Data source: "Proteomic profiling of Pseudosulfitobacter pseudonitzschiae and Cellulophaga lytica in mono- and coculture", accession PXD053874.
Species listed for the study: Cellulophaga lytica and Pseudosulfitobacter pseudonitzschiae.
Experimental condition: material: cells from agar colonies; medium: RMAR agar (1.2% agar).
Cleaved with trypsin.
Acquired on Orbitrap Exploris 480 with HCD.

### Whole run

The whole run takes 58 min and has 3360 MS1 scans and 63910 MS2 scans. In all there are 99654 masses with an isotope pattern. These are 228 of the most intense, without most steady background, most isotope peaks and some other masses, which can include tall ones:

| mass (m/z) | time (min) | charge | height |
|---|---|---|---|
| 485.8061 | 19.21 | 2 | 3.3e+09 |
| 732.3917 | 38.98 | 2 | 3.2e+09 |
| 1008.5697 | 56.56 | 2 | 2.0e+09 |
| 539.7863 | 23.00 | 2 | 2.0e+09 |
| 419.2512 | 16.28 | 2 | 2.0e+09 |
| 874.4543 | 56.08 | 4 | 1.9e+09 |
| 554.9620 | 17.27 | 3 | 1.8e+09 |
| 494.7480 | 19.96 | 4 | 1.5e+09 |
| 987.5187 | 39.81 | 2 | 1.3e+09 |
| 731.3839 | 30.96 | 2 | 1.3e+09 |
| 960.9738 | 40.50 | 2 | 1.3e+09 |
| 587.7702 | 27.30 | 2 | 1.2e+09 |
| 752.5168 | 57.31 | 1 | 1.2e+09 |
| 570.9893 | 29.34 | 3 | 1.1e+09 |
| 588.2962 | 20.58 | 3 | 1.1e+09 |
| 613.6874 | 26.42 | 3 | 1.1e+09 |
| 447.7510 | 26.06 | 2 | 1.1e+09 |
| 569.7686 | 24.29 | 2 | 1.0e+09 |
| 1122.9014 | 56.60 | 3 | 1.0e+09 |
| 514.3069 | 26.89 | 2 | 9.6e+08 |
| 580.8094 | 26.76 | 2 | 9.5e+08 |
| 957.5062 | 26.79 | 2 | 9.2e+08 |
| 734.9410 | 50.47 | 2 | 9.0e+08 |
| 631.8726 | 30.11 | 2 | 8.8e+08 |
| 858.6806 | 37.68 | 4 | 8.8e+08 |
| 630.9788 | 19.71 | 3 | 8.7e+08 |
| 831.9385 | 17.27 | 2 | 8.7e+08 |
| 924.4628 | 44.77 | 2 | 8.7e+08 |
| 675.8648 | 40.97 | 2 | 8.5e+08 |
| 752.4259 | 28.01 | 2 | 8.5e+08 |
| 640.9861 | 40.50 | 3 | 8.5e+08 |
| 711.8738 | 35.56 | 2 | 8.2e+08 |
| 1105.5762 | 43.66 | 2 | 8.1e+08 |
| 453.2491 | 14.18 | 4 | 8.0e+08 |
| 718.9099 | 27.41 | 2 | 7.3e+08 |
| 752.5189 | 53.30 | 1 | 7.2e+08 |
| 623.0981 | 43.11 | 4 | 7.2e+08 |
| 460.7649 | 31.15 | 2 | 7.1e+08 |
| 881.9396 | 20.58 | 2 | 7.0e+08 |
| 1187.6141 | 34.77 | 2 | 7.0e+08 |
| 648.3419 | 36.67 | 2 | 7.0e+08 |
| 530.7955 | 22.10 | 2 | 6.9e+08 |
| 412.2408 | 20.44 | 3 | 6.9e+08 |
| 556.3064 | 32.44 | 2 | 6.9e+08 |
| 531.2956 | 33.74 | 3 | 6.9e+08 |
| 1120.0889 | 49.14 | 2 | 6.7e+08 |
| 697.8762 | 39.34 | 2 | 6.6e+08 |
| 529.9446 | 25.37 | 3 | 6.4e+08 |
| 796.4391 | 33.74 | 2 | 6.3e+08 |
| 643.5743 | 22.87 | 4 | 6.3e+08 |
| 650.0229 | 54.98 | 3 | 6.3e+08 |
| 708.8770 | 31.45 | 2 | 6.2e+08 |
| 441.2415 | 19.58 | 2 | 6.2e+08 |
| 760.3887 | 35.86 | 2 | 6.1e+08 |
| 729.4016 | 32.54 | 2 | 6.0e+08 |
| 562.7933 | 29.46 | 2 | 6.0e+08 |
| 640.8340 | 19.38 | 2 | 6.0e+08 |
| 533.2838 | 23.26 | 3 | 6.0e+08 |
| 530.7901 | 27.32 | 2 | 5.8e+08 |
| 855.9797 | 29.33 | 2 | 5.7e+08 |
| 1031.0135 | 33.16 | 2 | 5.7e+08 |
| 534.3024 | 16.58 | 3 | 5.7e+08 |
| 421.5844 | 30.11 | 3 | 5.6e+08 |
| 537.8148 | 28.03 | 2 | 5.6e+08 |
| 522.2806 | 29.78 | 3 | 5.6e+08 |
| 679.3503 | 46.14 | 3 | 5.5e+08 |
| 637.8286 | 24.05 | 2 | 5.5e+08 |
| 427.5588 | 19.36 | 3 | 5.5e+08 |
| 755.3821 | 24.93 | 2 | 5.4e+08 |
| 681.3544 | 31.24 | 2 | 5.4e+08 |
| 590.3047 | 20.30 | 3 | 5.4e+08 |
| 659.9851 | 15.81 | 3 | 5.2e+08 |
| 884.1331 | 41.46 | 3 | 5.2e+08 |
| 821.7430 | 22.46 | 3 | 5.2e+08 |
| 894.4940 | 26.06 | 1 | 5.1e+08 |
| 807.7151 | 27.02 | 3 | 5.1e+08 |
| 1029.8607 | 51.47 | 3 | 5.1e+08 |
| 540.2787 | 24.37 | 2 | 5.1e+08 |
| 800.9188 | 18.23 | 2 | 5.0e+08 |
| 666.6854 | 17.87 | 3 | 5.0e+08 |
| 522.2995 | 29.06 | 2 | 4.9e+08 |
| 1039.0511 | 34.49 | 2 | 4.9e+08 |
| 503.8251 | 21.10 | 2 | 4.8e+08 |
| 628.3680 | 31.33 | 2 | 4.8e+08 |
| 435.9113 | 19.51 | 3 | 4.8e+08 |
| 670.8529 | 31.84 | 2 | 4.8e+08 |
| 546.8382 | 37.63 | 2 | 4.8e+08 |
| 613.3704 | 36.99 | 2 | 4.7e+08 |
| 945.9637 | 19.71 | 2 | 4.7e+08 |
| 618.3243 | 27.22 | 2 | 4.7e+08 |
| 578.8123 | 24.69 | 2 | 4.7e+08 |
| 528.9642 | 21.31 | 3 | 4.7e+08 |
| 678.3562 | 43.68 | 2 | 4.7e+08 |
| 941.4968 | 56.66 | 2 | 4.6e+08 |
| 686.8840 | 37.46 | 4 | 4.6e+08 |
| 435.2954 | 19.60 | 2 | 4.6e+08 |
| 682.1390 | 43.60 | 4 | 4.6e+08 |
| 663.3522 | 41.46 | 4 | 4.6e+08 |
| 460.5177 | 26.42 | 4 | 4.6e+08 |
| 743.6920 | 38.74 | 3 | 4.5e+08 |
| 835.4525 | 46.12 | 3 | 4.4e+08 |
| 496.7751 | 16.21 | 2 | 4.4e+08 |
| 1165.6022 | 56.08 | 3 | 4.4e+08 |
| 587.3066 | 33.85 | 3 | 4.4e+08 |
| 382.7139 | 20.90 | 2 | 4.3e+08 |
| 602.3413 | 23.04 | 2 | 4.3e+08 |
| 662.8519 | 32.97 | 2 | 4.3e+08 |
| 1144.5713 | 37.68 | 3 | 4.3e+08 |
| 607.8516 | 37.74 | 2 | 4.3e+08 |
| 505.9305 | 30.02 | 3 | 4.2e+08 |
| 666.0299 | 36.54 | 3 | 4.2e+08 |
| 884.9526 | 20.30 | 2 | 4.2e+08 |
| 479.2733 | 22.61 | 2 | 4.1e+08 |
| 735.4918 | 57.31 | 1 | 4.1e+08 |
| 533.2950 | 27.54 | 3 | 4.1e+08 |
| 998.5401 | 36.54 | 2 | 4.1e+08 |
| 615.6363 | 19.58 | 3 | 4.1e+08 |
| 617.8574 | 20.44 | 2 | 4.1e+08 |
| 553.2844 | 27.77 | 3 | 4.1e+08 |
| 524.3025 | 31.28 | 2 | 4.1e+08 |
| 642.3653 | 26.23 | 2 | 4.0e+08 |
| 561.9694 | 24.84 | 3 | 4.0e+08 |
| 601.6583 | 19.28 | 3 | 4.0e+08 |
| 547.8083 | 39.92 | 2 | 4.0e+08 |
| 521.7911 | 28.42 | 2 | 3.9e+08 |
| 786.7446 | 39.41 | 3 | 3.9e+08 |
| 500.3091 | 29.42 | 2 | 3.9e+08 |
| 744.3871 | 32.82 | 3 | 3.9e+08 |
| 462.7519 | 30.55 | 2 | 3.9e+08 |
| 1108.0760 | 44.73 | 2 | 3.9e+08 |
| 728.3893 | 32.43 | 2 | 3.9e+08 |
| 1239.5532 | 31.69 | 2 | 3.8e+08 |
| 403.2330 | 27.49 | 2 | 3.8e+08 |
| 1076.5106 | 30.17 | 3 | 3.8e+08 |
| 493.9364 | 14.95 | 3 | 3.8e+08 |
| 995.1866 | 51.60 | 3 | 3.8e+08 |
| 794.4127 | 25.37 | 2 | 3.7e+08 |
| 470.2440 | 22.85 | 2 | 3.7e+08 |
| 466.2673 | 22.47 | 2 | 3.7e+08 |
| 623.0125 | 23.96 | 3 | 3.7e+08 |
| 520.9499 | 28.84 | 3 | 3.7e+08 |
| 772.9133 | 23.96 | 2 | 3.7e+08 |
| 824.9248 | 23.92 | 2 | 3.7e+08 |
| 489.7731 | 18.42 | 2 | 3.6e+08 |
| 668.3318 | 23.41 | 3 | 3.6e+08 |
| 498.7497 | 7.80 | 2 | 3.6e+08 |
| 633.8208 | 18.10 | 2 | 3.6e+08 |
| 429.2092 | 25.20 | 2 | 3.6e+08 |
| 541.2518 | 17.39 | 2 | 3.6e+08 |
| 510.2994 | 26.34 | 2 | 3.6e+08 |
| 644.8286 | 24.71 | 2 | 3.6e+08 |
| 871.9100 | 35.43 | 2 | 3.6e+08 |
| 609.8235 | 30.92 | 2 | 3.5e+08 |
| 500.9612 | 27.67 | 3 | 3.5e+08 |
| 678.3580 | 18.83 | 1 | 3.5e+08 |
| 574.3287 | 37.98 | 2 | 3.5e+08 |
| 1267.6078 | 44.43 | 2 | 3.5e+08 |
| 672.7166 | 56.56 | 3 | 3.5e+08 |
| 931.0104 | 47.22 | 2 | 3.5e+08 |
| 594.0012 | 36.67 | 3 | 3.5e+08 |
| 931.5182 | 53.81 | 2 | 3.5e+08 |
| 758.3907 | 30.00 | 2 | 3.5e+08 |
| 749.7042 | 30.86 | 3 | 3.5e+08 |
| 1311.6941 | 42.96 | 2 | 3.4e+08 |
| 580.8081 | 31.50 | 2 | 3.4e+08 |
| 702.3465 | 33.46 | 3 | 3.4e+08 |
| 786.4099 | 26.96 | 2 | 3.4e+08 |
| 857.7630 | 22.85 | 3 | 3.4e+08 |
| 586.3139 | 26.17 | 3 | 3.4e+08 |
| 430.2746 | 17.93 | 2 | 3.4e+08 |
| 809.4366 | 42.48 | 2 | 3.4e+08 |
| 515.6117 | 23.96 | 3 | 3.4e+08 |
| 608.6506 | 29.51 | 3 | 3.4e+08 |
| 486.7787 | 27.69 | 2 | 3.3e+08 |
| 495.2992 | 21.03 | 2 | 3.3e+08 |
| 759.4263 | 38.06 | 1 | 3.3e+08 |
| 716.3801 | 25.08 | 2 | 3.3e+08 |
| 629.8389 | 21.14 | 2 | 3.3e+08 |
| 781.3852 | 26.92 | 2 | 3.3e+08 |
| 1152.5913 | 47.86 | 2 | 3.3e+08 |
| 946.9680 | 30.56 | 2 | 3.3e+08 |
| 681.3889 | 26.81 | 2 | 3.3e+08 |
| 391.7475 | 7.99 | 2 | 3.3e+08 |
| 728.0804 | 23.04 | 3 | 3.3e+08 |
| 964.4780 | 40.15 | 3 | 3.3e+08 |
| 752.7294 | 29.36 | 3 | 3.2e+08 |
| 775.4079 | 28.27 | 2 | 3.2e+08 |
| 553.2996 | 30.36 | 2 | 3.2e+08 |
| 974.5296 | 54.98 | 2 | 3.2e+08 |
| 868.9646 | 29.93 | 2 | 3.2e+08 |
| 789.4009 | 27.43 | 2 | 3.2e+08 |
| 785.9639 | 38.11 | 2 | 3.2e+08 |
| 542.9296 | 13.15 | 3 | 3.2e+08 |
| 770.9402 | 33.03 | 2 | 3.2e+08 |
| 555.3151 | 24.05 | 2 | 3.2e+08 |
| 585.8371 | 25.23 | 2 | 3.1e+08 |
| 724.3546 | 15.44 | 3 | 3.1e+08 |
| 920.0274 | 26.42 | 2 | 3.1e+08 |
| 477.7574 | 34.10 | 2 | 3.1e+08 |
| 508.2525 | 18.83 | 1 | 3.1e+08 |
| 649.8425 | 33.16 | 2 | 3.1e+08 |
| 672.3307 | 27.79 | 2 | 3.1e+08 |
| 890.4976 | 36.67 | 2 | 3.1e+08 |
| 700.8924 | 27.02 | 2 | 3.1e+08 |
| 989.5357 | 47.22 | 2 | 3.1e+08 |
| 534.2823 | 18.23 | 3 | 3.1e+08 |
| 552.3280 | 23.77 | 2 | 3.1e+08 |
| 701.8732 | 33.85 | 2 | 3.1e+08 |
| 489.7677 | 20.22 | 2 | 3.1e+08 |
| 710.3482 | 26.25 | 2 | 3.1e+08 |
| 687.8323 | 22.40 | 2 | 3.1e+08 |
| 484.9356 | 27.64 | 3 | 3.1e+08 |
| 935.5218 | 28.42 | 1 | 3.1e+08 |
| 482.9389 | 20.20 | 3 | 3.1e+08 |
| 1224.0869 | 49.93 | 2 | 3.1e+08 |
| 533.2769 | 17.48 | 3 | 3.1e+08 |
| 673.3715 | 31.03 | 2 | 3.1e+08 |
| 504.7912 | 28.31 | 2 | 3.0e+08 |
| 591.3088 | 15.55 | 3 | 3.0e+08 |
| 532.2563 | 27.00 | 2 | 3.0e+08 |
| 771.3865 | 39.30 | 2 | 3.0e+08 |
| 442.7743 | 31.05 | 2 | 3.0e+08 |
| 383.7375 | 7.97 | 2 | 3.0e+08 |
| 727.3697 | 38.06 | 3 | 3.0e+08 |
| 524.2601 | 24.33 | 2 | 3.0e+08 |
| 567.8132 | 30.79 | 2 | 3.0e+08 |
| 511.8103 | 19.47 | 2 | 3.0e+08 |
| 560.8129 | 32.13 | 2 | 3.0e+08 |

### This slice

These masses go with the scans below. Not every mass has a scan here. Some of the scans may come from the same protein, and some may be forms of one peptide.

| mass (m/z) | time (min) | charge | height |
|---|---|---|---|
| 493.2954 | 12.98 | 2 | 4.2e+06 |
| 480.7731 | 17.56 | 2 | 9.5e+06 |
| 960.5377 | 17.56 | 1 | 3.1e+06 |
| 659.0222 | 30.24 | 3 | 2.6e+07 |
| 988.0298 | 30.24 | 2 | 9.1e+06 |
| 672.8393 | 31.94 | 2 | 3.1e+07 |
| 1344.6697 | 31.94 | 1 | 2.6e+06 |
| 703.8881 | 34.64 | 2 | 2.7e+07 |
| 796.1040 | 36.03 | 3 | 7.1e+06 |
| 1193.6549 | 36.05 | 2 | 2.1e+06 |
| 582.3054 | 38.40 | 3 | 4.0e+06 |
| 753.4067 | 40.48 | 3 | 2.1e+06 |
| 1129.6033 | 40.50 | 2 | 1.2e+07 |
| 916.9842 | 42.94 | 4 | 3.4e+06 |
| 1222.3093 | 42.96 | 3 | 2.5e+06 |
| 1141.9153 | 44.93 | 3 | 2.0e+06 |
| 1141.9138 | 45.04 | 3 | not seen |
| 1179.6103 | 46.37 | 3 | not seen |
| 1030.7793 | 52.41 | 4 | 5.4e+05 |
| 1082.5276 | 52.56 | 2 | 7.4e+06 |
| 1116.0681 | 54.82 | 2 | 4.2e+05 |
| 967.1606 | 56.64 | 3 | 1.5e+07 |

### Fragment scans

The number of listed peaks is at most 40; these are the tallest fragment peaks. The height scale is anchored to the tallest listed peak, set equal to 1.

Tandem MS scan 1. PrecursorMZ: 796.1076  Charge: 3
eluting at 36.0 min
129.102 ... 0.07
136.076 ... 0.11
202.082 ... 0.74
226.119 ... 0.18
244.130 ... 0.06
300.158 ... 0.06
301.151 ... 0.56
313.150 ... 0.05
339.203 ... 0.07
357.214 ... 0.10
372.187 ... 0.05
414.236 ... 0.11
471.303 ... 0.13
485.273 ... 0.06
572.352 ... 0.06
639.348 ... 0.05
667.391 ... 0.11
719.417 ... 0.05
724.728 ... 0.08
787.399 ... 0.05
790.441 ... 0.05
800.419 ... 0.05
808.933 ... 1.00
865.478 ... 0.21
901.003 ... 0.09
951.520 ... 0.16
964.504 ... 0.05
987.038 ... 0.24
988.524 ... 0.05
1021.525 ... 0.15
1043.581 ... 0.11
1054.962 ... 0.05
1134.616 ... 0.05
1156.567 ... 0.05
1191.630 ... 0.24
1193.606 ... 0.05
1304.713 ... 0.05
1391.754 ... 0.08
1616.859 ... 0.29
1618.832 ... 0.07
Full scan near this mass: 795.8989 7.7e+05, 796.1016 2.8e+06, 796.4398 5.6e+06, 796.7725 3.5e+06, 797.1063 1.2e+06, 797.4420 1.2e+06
Top candidate: SNVIATALPGASIGLGC[+71.0371]AFTPARK
Confidence in the match: high, 90%
Could also be: nothing close
Source protein: Imidazolonepropionase (Celly_0854, F0RCZ9)
Annotated peaks: 129.102 y1-H2O; 202.082 b2; 226.119 internal PGA; 244.130 internal ATA; 301.151 b3; 313.150 internal PGAS; 339.203 internal ALPG; 357.214 internal IATA; 414.236 b4; 471.303 y4; 485.273 b5; 572.352 y5; 639.348 b7-H2O; 719.417 y6; 800.419 y16-NH3^2; 808.933 y16^2; 865.478 y17^2; 901.003 y18^2; 951.520 y19^2; 964.504 y8; 987.038 y20^2; 1021.525 y9; 1043.581 y21^2; 1134.616 y10; 1191.630 y11; 1304.713 y12; 1391.754 y13; 1616.859 y16

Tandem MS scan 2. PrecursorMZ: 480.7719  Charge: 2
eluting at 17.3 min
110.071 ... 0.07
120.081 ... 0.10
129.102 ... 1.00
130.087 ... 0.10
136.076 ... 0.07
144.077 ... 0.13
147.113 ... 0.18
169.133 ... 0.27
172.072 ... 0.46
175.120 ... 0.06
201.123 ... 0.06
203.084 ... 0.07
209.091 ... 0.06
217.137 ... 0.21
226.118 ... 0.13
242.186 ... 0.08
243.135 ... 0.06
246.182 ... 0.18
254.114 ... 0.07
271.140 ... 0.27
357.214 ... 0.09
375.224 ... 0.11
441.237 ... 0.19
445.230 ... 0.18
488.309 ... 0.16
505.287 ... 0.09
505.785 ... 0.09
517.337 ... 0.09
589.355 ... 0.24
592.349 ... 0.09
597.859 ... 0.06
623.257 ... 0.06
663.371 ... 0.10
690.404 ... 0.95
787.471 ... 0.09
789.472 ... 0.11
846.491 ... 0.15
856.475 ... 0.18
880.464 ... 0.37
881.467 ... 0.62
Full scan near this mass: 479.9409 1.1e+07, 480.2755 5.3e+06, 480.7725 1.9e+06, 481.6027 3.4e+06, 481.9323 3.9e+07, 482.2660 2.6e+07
Top candidate: NGVTTIEVK
Confidence in the match: very high, 99%
Could also be: nothing close
Source protein: Imidazolonepropionase (Celly_0854, F0RCZ9)
Annotated peaks: 129.102 y1-H2O; 130.087 y1-NH3; 144.077 a2; 147.113 y1; 172.072 b2; 201.123 internal VT; 243.135 internal IE; 246.182 y2; 254.114 b3-NH3; 271.140 b3; 357.214 y3-H2O; 375.224 y3; 445.230 internal TTIE; 488.309 y4; 589.355 y5; 690.404 y6; 789.472 y7; 846.491 y8

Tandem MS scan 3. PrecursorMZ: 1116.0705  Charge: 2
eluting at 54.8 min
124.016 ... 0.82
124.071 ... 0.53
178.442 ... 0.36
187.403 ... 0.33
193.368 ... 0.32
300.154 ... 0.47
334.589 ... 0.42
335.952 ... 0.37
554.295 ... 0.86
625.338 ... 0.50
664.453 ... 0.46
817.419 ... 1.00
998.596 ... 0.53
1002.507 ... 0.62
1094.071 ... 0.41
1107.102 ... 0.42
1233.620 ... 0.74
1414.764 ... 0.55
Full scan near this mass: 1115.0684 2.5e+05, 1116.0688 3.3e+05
Top candidate: IDAFIEEGAFTAEVIAPYFK
Confidence in the match: low, 60%
Could also be: other, low, 40%
Source protein: Imidazolonepropionase (Celly_0854, F0RCZ9), if the peptide is right
Annotated peaks: 300.154 b3; 554.295 y4; 625.338 y5

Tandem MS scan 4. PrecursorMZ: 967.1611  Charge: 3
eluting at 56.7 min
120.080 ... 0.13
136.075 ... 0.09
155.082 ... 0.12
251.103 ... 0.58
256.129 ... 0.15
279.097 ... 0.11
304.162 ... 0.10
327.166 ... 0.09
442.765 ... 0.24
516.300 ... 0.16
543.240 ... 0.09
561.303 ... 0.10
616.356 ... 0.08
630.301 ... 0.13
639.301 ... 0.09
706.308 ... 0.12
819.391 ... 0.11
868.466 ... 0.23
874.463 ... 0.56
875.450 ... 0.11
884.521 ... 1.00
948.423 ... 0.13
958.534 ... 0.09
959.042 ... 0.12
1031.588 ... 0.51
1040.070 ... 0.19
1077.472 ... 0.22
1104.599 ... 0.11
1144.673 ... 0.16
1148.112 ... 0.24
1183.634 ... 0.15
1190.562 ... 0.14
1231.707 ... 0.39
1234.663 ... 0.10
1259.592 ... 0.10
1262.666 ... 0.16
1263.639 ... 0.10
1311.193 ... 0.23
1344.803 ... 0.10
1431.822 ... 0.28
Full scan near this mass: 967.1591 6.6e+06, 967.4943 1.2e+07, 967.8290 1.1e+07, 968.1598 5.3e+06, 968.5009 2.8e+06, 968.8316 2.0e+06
Top candidate: DYPGTASEYLEEISISLFPLLKEER
Confidence in the match: very high, 99%
Could also be: nothing close
Source protein: Imidazolonepropionase (Celly_0854, F0RCZ9)
Annotated peaks: 120.080 imm(F); 136.075 imm(Y); 155.082 internal PG; 251.103 a2; 256.129 internal PGT; 279.097 b2; 304.162 y2; 327.166 internal PGTA; 442.765 y7^2; 516.300 y8^2; 543.240 internal PGTASE; 561.303 y4; 616.356 y10^2; 874.463 y23^3; 884.521 y7; 958.534 y16^2; 959.042 y16^2 M+1; 1031.588 y8; 1040.070 y17^2; 1104.599 y18^2; 1144.673 y9; 1148.112 y19^2; 1183.634 y20^2; 1231.707 y10; 1262.666 y22^2; 1311.193 y23^2; 1344.803 y11; 1431.822 y12

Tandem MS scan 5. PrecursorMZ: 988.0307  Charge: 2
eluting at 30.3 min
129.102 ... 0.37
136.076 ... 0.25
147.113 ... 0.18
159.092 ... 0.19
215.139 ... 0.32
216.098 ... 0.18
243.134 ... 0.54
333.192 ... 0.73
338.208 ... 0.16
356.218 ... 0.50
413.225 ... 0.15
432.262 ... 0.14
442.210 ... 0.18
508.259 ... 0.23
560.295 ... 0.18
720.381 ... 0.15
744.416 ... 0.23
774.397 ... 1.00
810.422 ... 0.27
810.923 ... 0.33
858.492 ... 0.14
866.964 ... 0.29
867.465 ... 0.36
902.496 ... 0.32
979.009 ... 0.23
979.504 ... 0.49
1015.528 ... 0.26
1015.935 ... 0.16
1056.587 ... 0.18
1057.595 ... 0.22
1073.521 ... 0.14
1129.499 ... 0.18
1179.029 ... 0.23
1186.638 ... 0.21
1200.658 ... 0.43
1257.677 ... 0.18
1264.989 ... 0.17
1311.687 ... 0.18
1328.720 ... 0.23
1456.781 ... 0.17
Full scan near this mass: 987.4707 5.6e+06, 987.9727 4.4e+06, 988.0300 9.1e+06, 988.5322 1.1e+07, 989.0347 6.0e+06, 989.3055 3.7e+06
Top candidate: EILYQQGQLKPNMVWK
Confidence in the match: very high, 99%
Could also be: nothing close
Source protein: Imidazolonepropionase (Celly_0854, F0RCZ9)
Annotated peaks: 129.102 y1-H2O; 136.076 imm(Y); 147.113 y1; 159.092 imm(W); 215.139 a2; 243.134 b2; 333.192 y2; 338.208 b3-H2O; 356.218 b3; 432.262 y3; 442.210 internal PNMV; 720.381 y12-NH3^2; 774.397 y6; 810.422 y13^2; 810.923 y13^2 M+1; 866.964 y14^2; 867.465 y14^2 M+1; 902.496 y7; 1200.658 y10; 1311.687 y11-NH3; 1328.720 y11; 1456.781 y12

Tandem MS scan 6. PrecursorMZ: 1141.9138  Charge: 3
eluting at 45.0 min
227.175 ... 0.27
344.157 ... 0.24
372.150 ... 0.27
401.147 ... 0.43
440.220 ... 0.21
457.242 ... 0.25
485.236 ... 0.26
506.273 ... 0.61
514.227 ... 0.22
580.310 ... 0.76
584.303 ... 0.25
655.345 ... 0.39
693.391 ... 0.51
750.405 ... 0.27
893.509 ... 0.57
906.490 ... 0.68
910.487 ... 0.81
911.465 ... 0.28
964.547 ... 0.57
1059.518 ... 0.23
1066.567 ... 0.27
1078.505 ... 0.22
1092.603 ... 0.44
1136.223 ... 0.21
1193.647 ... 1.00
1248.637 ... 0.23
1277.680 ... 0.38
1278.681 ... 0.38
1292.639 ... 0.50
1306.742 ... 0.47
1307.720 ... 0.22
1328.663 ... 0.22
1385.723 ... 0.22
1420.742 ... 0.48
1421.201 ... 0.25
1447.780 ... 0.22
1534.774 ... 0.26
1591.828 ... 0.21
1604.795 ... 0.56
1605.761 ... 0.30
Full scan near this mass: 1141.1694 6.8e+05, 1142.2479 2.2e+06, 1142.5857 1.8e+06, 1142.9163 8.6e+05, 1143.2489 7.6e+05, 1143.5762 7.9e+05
Top candidate: LDAGGAVAIASDHNPGSAPMGDLLTQASILGTFQK
Confidence in the match: high, 90%
Could also be: nothing close
Source protein: Imidazolonepropionase (Celly_0854, F0RCZ9)
Annotated peaks: 227.175 internal LL; 401.147 internal PMGD; 457.242 a6; 485.236 b6; 580.310 y5; 584.303 b7; 655.345 b8; 693.391 y6; 750.405 b9-H2O; 893.509 y8; 910.487 y17^2; 964.547 y9; 1059.518 b23^2; 1066.567 y21^2; 1092.603 y10; 1136.223 p-NH3^3; 1193.647 y11; 1292.639 b14; 1306.742 y12; 1328.663 y26^2; 1420.742 y28^2; 1604.795 b18

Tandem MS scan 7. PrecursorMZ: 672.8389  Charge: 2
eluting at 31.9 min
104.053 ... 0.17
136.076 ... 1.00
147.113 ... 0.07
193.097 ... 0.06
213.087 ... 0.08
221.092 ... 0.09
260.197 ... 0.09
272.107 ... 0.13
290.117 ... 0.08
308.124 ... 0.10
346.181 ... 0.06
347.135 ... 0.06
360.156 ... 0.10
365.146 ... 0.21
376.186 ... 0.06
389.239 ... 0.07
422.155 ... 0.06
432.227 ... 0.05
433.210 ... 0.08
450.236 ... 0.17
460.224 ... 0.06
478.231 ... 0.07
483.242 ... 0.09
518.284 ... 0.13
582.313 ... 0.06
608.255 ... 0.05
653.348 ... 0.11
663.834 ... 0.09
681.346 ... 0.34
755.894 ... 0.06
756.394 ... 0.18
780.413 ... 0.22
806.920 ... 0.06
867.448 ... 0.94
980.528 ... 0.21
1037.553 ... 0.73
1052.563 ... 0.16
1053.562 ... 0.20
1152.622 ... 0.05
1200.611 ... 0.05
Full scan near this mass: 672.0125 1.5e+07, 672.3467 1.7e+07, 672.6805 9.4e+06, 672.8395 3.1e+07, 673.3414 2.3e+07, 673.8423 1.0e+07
Top candidate: SGYGLSVYEELK
Confidence in the match: very high, 99%
Could also be: nothing close
Source protein: Imidazolonepropionase (Celly_0854, F0RCZ9)
Annotated peaks: 136.076 imm(Y); 147.113 y1; 193.097 internal GY-CO; 221.092 internal GY; 260.197 y2; 290.117 b3-H2O; 308.124 b3; 347.135 b4-H2O; 365.146 b4; 389.239 y3; 422.155 internal YEE; 450.236 a5; 460.224 b5-H2O; 478.231 b5; 518.284 y4; 663.834 p-H2O^2; 681.346 y5; 780.413 y6; 867.448 y7; 980.528 y8; 1037.553 y9; 1200.611 y10
Apparently also in the isolation window: ASMITPDFVGQTIAVHNGR [z=3] - 346.181 y3; 483.242 y4; 582.313 y5; 653.348 y6; 1052.563 y10

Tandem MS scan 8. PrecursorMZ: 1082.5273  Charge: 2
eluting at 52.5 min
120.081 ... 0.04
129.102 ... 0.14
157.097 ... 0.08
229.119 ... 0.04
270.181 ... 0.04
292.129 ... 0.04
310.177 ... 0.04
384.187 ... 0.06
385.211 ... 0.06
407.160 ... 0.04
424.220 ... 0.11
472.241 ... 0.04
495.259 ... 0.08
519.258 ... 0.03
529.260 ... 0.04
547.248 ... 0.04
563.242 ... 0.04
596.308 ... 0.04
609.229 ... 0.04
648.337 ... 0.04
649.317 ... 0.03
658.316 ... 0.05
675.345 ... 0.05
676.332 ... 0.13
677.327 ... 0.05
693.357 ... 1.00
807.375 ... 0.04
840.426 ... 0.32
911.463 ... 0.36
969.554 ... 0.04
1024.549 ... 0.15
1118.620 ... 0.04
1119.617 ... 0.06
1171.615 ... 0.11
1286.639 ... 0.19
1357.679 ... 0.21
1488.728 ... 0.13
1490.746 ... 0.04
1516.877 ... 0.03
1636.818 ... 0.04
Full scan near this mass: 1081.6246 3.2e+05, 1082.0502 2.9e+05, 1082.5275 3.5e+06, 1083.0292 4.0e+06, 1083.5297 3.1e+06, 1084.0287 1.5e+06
Top candidate: GVLN(deam)SGFMADFIAFPTANYK
Confidence in the match: very high, 99%
Could also be: nothing close
Source protein: Imidazolonepropionase (Celly_0854, F0RCZ9)
Annotated peaks: 120.081 imm(F); 129.102 a2; 157.097 b2; 229.119 internal LN(deam); 270.181 b3; 292.129 internal SGF; 310.177 y2; 384.187 internal PTAN; 385.211 b4; 424.220 y3; 472.241 b5; 495.259 y4; 529.260 b6; 547.248 internal PTANY; 596.308 y5; 648.337 a7; 658.316 b7-H2O; 675.345 y6-H2O; 676.332 b7; 693.357 y6; 807.375 b8; 840.426 y7; 911.463 y8; 1024.549 y9; 1171.615 y10; 1286.639 y11; 1357.679 y12; 1488.728 y13

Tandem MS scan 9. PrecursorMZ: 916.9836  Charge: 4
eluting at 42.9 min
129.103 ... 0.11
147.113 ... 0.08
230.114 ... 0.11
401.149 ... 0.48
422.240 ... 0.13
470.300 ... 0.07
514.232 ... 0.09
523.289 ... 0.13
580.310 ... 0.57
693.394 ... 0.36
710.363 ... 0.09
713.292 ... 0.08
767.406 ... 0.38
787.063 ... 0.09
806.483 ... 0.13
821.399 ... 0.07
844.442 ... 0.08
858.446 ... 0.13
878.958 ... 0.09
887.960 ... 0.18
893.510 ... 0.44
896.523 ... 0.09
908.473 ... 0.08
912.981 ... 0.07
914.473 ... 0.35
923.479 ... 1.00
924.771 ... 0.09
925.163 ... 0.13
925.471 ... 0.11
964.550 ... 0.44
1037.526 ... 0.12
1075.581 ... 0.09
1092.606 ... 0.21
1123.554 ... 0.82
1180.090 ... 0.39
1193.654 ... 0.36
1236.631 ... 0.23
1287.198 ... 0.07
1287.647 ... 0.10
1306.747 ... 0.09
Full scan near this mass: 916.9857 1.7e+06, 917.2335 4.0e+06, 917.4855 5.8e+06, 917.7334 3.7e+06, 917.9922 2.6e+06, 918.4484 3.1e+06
Compared with scan 6, the neutral mass is about 241.19 Da heavier. Shared peaks include that scan's y5, y6, y8, y9, y10, y11 and y12. Shifted by that mass, divided by the ion's charge: that scan's b8 to 896.523 (b10 here), b23^2 to 1180.090 (b25^2 here).
Top candidate: KLLDAGGAVAIASDHNPGSAPMGDLLTQASILGTFQK
Confidence in the match: very high, 99%
Could also be: nothing close
Source protein: Imidazolonepropionase (Celly_0854, F0RCZ9)
Annotated peaks: 129.103 y1-H2O; 147.113 y1; 230.114 internal TQ; 401.149 internal PMGD; 422.240 y3; 470.300 b4; 514.232 internal PMGDL; 523.289 y4; 580.310 y5; 693.394 y6; 767.406 b16^2; 787.063 b25^3; 806.483 y7; 844.442 b18^2; 858.446 b27^3; 878.958 b19-H2O^2; 887.960 b19^2; 893.510 y8; 896.523 b10; 914.473 b20-H2O^2; 923.479 b20^2; 964.550 y9; 1037.526 b22^2; 1075.581 y10-NH3; 1092.606 y10; 1123.554 b24^2; 1180.090 b25^2; 1193.654 y11; 1236.631 b26^2; 1306.747 y12

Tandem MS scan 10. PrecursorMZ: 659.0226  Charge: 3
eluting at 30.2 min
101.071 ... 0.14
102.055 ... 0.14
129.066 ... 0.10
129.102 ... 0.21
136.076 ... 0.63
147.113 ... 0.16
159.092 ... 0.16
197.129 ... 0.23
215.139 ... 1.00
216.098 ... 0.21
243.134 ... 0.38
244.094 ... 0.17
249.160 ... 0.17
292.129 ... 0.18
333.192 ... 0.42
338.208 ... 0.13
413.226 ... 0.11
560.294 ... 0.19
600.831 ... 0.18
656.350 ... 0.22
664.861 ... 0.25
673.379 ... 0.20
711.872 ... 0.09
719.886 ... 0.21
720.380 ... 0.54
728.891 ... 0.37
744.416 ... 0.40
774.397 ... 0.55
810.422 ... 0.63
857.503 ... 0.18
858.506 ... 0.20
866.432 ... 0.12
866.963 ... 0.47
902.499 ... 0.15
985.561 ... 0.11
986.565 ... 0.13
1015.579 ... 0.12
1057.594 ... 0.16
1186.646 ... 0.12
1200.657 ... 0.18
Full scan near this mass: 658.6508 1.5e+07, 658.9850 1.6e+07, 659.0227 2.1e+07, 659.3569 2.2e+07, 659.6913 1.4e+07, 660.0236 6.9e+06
Same neutral mass as scan 5, at another charge and at about the same time. Shared peaks include that scan's b2, y1, y2, y6, y7, y10, y13^2 and y14^2.
Top candidate: EILYQQGQLKPNMVWK
Confidence in the match: very high, 99%
Could also be: nothing close
Source protein: Imidazolonepropionase (Celly_0854, F0RCZ9)
Annotated peaks: 101.071 imm(Q); 102.055 a1; 129.102 y1-H2O; 136.076 imm(Y); 147.113 y1; 159.092 imm(W); 215.139 a2; 243.134 b2; 292.129 internal YQ; 333.192 y2; 338.208 b3-H2O; 600.831 y10^2; 656.350 y11-NH3^2; 664.861 y11^2; 720.380 y12-NH3^2; 728.891 y12^2; 774.397 y6; 810.422 y13^2; 866.963 y14^2; 902.499 y7; 1015.579 y8; 1200.657 y10
Apparently also in the isolation window: NENDSGTAEAQIALFTHR [z=3] - 244.094 b2; 413.226 y3; 560.294 y4; 673.379 y5; 744.416 y6; 857.503 y7; 985.561 y8

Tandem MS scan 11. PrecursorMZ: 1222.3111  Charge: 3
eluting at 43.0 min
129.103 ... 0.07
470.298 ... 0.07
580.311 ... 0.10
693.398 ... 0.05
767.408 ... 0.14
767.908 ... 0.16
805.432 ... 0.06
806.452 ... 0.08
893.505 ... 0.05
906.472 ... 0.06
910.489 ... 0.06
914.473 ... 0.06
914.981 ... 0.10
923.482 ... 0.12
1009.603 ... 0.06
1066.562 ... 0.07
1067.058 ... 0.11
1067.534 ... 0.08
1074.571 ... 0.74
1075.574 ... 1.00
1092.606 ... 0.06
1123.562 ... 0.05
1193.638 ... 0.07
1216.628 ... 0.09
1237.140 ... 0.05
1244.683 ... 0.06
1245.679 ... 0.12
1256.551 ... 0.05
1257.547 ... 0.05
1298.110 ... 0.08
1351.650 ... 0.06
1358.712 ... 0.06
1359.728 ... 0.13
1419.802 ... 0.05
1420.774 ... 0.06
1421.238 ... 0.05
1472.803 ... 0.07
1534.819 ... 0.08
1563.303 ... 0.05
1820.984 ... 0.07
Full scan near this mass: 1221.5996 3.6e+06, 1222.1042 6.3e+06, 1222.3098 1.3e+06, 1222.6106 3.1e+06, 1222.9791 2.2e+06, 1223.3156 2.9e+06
The same neutral mass as scan 9, in a different charge state and at about the same time. Recurring here: that scan's b16^2, b20^2, b24^2, y5, y6, y8, y10 and y11.
Top candidate: KLLDAGGAVAIASDHNPGSAPMGDLLTQASILGTFQK
Confidence in the match: high, 90%
Could also be: nothing close
Source protein: Imidazolonepropionase (Celly_0854, F0RCZ9)
Annotated peaks: 129.103 y1-H2O; 470.298 b4; 580.311 y5; 693.398 y6; 767.408 b16^2; 767.908 b16^2 M+1; 893.505 y8; 910.489 y17^2; 914.473 b20-H2O^2; 914.981 b20-H2O^2 M+1; 923.482 b20^2; 1009.603 b11; 1066.562 y21^2; 1067.058 y21^2 M+1; 1075.574 y10-NH3; 1092.606 y10; 1123.562 b24^2; 1193.638 y11; 1216.628 p-NH3^3; 1419.802 y13; 1421.238 b30-H2O^2; 1534.819 y14; 1563.303 b33-NH3^2
Apparently also in the isolation window: TFMNSFNELNGIPATGNAFLQR [z=2] - 805.432 y7; 1074.571 y10; 1244.683 y12; 1358.712 y13

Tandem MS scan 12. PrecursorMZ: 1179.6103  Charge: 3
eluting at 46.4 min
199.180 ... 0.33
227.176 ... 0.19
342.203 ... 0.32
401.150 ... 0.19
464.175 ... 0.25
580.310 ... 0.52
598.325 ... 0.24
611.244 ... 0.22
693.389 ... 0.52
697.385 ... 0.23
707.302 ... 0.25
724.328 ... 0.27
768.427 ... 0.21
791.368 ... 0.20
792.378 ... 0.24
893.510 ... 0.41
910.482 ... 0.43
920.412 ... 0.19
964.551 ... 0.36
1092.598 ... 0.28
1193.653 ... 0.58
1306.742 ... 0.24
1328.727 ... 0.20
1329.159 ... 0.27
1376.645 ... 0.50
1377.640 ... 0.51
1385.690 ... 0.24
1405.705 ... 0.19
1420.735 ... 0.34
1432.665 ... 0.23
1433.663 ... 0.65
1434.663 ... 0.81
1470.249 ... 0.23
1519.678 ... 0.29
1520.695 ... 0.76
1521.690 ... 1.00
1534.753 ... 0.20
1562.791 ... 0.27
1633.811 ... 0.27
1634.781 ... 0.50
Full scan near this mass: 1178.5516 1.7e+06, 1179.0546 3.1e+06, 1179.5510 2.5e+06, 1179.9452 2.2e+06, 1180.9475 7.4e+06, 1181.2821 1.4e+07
Against scan 6, this peptide measures about 113.09 Da heavier. Recurring here: scan 6's y6, y8, y9, y10, y11, y12, y17^2 and y28^2. Moved by the same mass: scan 6's b6 to 598.325 (b7 here), b7 to 697.385 (b8 here), b8 to 768.427 (b9 here), b14 to 1405.705 (b15 here).
Top candidate: LLDAGGAVAIASDHNPGSAPMGDLLTQASILGTFQK
Confidence in the match: high, 90%
Could also be: nothing close
Source protein: Imidazolonepropionase (Celly_0854, F0RCZ9)
Annotated peaks: 199.180 a2; 227.176 b2; 342.203 b3; 401.150 internal PMGD; 580.310 y5; 598.325 b7; 693.389 y6; 697.385 b8; 768.427 b9; 893.510 y8; 910.482 y17^2; 964.551 y9; 1092.598 y10; 1193.653 y11; 1306.742 y12; 1405.705 b15; 1420.735 y28^2; 1470.249 y29^2; 1562.791 y32^2

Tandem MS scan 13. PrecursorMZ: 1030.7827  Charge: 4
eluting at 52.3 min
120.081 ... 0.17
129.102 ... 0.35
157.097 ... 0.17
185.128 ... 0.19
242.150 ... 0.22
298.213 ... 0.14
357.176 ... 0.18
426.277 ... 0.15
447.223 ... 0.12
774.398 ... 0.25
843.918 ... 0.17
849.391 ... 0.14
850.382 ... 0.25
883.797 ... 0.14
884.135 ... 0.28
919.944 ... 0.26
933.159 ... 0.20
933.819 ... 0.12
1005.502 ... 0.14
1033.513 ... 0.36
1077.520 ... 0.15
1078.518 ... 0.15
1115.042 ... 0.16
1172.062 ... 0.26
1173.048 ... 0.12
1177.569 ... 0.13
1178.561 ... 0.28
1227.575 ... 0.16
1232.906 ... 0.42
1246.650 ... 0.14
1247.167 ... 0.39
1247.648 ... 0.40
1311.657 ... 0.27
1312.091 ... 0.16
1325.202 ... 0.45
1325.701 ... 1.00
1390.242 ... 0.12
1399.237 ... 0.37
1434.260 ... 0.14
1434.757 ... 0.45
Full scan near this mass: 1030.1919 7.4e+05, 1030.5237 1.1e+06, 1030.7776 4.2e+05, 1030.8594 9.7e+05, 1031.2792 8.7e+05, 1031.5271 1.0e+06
Top candidate: GVLNSGFMADFIAFPTANYKEILYQQGQLKPNMVWK selected as M+1
Confidence in the match: very low, 35%
Could also be: GVLNSGFMADFIAFPTAN(deam)YKEILYQQGQLKPNMVWK, very low, 10%; other, low, 55%
A deamidated peptide is hard to tell from a heavier isotope of the unmodified one.
Source protein: Imidazolonepropionase (Celly_0854, F0RCZ9), if the peptide is right
Annotated peaks under the best match: 120.081 imm(F); 129.102 a2; 157.097 b2; 774.398 y6; 883.797 y22^3; 884.135 y22^3 M+1; 1325.202 y22^2; 1325.701 y22^2 M+1; 1390.242 y23-NH3^2; 1434.260 y24^2; 1434.757 y24^2 M+1

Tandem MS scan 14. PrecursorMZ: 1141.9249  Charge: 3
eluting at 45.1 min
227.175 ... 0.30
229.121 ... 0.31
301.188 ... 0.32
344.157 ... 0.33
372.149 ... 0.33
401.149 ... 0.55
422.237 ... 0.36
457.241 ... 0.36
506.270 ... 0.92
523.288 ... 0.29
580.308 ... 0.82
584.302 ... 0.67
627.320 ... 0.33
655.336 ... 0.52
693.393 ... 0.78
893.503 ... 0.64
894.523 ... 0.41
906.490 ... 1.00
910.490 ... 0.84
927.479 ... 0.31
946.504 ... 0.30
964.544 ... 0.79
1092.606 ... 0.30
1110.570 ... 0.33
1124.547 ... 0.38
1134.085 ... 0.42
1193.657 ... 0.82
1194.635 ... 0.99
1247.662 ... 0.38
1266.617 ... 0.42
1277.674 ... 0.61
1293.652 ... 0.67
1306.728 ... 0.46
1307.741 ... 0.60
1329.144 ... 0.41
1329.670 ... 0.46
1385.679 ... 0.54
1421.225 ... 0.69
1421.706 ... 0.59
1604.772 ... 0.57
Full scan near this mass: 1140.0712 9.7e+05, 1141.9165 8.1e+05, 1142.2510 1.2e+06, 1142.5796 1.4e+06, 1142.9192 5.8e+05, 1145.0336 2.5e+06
The same precursor as scan 6 and at about the same time. Recurring here: scan 6's y5, y6, y8, y9, y10, y11, y12 and y17^2.
Top candidate: LDAGGAVAIASDHNPGSAPMGDLLTQASILGTFQK
Confidence in the match: high, 90%
Could also be: nothing close
Source protein: Imidazolonepropionase (Celly_0854, F0RCZ9)
Annotated peaks: 227.175 internal LL; 229.121 b2; 401.149 internal PMGD; 422.237 y3; 506.270 y4-NH3; 523.288 y4; 580.308 y5; 584.302 b7; 627.320 internal PMGDLL; 655.336 b8; 693.393 y6; 893.503 y8; 910.490 y17^2; 964.544 y9; 1092.606 y10; 1193.657 y11; 1306.728 y12; 1307.741 y12 M+1; 1604.772 b18

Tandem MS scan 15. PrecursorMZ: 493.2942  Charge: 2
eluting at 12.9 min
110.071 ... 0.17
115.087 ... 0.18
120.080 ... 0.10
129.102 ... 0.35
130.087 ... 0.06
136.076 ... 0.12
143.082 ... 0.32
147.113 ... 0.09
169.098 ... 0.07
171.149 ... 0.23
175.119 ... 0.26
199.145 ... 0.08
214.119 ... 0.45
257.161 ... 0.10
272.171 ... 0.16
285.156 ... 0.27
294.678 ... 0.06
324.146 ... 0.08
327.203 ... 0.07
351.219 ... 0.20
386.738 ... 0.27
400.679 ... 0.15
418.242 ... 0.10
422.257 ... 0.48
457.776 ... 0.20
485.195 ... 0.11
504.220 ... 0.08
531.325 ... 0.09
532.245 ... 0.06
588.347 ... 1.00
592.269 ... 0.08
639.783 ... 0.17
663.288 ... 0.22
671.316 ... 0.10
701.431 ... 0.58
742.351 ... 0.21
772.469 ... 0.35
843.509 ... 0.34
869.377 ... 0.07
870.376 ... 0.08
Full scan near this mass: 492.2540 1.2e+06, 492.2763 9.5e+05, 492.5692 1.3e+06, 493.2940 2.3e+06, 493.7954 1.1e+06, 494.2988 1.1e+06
Top candidate: AAAALGLKDR
Confidence in the match: very high, 99%
Could also be: nothing close
Source protein: Imidazolonepropionase (Celly_0854, F0RCZ9)
Annotated peaks: 115.087 a2; 143.082 b2; 175.119 y1; 214.119 b3; 257.161 a4; 285.156 b4; 294.678 y5^2; 327.203 internal AAAL; 351.219 y6^2; 386.738 y7^2; 418.242 y3; 422.257 y8^2; 457.776 y9^2; 531.325 y4; 588.347 y5; 701.431 y6; 772.469 y7; 843.509 y8

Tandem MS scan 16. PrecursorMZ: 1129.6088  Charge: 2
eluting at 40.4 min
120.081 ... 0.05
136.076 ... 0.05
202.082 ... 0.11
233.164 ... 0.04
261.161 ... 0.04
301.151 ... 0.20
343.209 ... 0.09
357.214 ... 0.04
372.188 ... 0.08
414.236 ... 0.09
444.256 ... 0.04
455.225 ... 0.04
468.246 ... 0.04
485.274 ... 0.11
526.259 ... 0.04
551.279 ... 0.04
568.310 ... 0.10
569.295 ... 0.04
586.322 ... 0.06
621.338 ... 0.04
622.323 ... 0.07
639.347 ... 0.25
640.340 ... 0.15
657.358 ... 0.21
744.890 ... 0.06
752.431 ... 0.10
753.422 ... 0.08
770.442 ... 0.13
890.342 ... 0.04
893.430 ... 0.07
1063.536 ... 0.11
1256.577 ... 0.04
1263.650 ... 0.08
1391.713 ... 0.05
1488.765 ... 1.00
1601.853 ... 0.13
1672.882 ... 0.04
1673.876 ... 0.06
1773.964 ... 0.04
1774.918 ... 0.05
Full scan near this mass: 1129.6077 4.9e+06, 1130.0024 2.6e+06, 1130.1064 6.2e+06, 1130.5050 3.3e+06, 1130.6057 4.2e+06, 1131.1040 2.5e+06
Compared with scan 1, the neutral mass is about 128.10 Da lighter. Shared peaks include scan 1's b2, b3, b4 and b5. Shifted by that mass: that scan's y4 to 343.209 (y3 here), y5 to 444.256 (y4 here), y9 to 893.430 (y8 here), y11 to 1063.536 (y10 here), y13 to 1263.650 (y12 here).
Top candidate: SNVIATALPGASIGLGC[+71.0371]AFTPAR
Confidence in the match: high, 90%
Could also be: nothing close
Source protein: Imidazolonepropionase (Celly_0854, F0RCZ9)
Annotated peaks: 120.081 imm(F); 202.082 b2; 301.151 b3; 343.209 y3; 357.214 internal IATA; 414.236 b4; 444.256 y4; 468.246 b5-NH3; 485.274 b5; 568.310 b6-H2O; 569.295 b6-NH3; 586.322 b6; 639.347 b7-H2O; 657.358 b7; 744.890 y15^2; 752.431 b8-H2O; 753.422 b8-NH3; 770.442 b8; 893.430 y8; 1063.536 y10; 1263.650 y12; 1391.713 y14; 1488.765 y15; 1601.853 y16; 1672.882 y17; 1673.876 y17 M+1

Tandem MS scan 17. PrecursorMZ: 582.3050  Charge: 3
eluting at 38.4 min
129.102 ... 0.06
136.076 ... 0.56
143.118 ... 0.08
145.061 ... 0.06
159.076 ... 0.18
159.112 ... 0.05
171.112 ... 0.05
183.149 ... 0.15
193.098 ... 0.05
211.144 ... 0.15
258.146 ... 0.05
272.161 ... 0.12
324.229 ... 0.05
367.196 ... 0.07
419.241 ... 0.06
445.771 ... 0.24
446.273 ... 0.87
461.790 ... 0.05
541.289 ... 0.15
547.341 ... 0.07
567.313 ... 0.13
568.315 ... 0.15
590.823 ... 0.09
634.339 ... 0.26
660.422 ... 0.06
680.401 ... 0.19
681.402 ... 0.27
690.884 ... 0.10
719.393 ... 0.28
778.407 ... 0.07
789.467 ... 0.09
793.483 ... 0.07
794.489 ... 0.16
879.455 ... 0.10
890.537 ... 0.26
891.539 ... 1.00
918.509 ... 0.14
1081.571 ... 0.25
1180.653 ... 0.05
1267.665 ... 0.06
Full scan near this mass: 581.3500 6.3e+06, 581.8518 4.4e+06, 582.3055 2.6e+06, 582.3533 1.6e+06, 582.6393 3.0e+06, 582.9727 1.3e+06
Compared with scan 7, the neutral mass is about 400.23 Da heavier. Shifted by that mass: scan 7's y1 to 547.341 (y4 here), y2 to 660.422 (y5 here), y3 to 789.467 (y6 here), y4 to 918.509 (y7 here), y5 to 1081.571 (y8 here).
Top candidate: SGYGLSVYEELKMLR
Confidence in the match: very high, 99%
Could also be: nothing close
Source protein: Imidazolonepropionase (Celly_0854, F0RCZ9)
Annotated peaks: 136.076 imm(Y); 145.061 b2; 258.146 internal GLS; 419.241 y3; 541.289 y8^2; 547.341 y4; 590.823 y9^2; 634.339 y10^2; 660.422 y5; 690.884 y11^2; 719.393 y12^2; 789.467 y6; 918.509 y7; 1081.571 y8; 1267.665 y10
Apparently also in the isolation window: TGLPLISLYGK [z=2] - 159.076 b2; 272.161 b3; 367.196 y3; 567.313 y5; 680.401 y6; 793.483 y7; 890.537 y8

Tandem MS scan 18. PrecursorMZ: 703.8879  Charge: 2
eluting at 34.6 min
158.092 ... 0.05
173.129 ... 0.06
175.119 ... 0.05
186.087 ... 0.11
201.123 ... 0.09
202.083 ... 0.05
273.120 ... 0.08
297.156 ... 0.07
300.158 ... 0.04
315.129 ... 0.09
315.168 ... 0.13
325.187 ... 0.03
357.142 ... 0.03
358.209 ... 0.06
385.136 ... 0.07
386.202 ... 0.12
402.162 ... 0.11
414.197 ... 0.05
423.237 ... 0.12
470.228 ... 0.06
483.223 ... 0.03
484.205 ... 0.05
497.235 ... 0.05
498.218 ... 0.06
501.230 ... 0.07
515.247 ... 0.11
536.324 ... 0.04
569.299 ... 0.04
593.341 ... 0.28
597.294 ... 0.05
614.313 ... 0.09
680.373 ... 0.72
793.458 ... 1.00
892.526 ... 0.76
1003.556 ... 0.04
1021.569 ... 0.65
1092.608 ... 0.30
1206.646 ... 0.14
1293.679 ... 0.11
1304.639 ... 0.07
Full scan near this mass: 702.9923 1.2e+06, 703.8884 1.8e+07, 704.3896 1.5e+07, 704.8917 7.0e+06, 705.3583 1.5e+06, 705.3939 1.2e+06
Top candidate: LSNAEVLSGITFR
Confidence in the match: very high, 99%
Could also be: nothing close
Source protein: Imidazolonepropionase (Celly_0854, F0RCZ9)
Annotated peaks: 158.092 y1-NH3; 173.129 a2; 175.119 y1; 186.087 internal NA; 201.123 b2; 202.083 internal SN; 273.120 internal SNA; 297.156 b3-H2O; 300.158 internal AEV; 315.129 internal NAE; 315.168 b3; 358.209 a4; 386.202 b4; 402.162 internal SNAE; 414.197 internal NAEV; 423.237 y3; 497.235 b5-H2O; 498.218 b5-NH3; 515.247 b5; 536.324 y4; 593.341 y5; 597.294 b6-NH3; 614.313 b6; 680.373 y6; 793.458 y7; 892.526 y8; 1003.556 y9-H2O; 1021.569 y9; 1092.608 y10; 1206.646 y11; 1293.679 y12

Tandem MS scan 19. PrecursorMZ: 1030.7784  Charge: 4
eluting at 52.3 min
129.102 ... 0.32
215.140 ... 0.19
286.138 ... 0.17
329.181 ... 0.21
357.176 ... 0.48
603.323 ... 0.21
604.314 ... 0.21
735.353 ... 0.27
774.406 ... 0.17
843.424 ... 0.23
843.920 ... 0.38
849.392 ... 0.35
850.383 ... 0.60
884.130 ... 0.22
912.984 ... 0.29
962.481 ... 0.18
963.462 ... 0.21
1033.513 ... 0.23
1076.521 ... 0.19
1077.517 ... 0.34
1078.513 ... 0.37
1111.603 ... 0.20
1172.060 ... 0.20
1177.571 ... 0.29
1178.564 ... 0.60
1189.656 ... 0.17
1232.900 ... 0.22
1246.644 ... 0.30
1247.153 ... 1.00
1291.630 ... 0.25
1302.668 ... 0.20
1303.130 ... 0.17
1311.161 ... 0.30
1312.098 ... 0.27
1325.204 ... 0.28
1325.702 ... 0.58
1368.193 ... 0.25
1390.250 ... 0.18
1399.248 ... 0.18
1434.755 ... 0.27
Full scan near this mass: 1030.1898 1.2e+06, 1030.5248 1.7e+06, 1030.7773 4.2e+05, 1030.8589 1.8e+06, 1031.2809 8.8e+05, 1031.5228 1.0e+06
Top candidate: GVLNSGFMADFIAFPTAN(deam)YKEILYQQGQLKPNMVWK
Confidence in the match: very low, 30%
Could also be: GVLNSGFMADFIAFPTANYKEILYQQGQ(deam)LKPNMVWK, very low, 10%; GVLNSGFMADFIAFPTANYKEILYQQ(deam)GQLKPNMVWK, very low, 10%; GVLNSGFMADFIAFPTANYKEILYQ(deam)QGQLKPNMVWK, very low, 5%; other, low, 45%
Positional isomers that this scan does not fully resolve.
Source protein: Imidazolonepropionase (Celly_0854, F0RCZ9), if the peptide is right
Annotated peaks under the best match: 129.102 a2; 774.406 y6; 884.130 y22^3; 1325.702 y22^2; 1399.248 y23^2; 1434.755 y24^2

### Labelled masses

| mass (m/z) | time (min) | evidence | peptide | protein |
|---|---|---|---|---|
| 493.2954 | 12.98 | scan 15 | AAAALGLKDR | Imidazolonepropionase (F0RCZ9) |
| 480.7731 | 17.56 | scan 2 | NGVTTIEVK | Imidazolonepropionase (F0RCZ9) |
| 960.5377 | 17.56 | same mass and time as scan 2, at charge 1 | NGVTTIEVK | Imidazolonepropionase (F0RCZ9) |
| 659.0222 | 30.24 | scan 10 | EILYQQGQLKPNMVWK | Imidazolonepropionase (F0RCZ9) |
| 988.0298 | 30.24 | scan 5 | EILYQQGQLKPNMVWK | Imidazolonepropionase (F0RCZ9) |
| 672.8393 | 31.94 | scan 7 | SGYGLSVYEELK | Imidazolonepropionase (F0RCZ9) |
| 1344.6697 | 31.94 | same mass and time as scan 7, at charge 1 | SGYGLSVYEELK | Imidazolonepropionase (F0RCZ9) |
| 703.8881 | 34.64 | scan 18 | LSNAEVLSGITFR | Imidazolonepropionase (F0RCZ9) |
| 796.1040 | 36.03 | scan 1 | SNVIATALPGASIGLGC[+71.0371]AFTPARK | Imidazolonepropionase (F0RCZ9) |
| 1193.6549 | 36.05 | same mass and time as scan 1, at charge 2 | SNVIATALPGASIGLGC[+71.0371]AFTPARK | Imidazolonepropionase (F0RCZ9) |
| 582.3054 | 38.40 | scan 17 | SGYGLSVYEELKMLR | Imidazolonepropionase (F0RCZ9) |
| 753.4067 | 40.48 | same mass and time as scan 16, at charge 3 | SNVIATALPGASIGLGC[+71.0371]AFTPAR | Imidazolonepropionase (F0RCZ9) |
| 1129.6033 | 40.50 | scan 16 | SNVIATALPGASIGLGC[+71.0371]AFTPAR | Imidazolonepropionase (F0RCZ9) |
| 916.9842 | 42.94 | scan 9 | KLLDAGGAVAIASDHNPGSAPMGDLLTQASILGTFQK | Imidazolonepropionase (F0RCZ9) |
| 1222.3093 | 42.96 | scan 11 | KLLDAGGAVAIASDHNPGSAPMGDLLTQASILGTFQK | Imidazolonepropionase (F0RCZ9) |
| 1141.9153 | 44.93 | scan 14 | LDAGGAVAIASDHNPGSAPMGDLLTQASILGTFQK | Imidazolonepropionase (F0RCZ9) |
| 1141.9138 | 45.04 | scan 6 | LDAGGAVAIASDHNPGSAPMGDLLTQASILGTFQK | Imidazolonepropionase (F0RCZ9) |
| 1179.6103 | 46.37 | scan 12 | LLDAGGAVAIASDHNPGSAPMGDLLTQASILGTFQK | Imidazolonepropionase (F0RCZ9) |
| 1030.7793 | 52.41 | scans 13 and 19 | GVLNSGFMADFIAFPTANYKEILYQQGQLKPNMVWK selected as M+1 (only a guess) | Imidazolonepropionase (F0RCZ9), if the peptide is right |
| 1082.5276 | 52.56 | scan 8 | GVLN(deam)SGFMADFIAFPTANYK | Imidazolonepropionase (F0RCZ9) |
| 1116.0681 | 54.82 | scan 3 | IDAFIEEGAFTAEVIAPYFK (uncertain) | Imidazolonepropionase (F0RCZ9), if the peptide is right |
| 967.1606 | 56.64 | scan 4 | DYPGTASEYLEEISISLFPLLKEER | Imidazolonepropionase (F0RCZ9) |

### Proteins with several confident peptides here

- Scans 1, 2, 4, 5, 6, 7, 8, 9, 10, 11, 12, 14, 15, 16, 17 and 18: 13 peptides of Imidazolonepropionase (Celly_0854, F0RCZ9). These scans cover residues 149-172, 198-222 and 295-413 of its 419 residues. Scans 3, 13 and 19 may belong here too.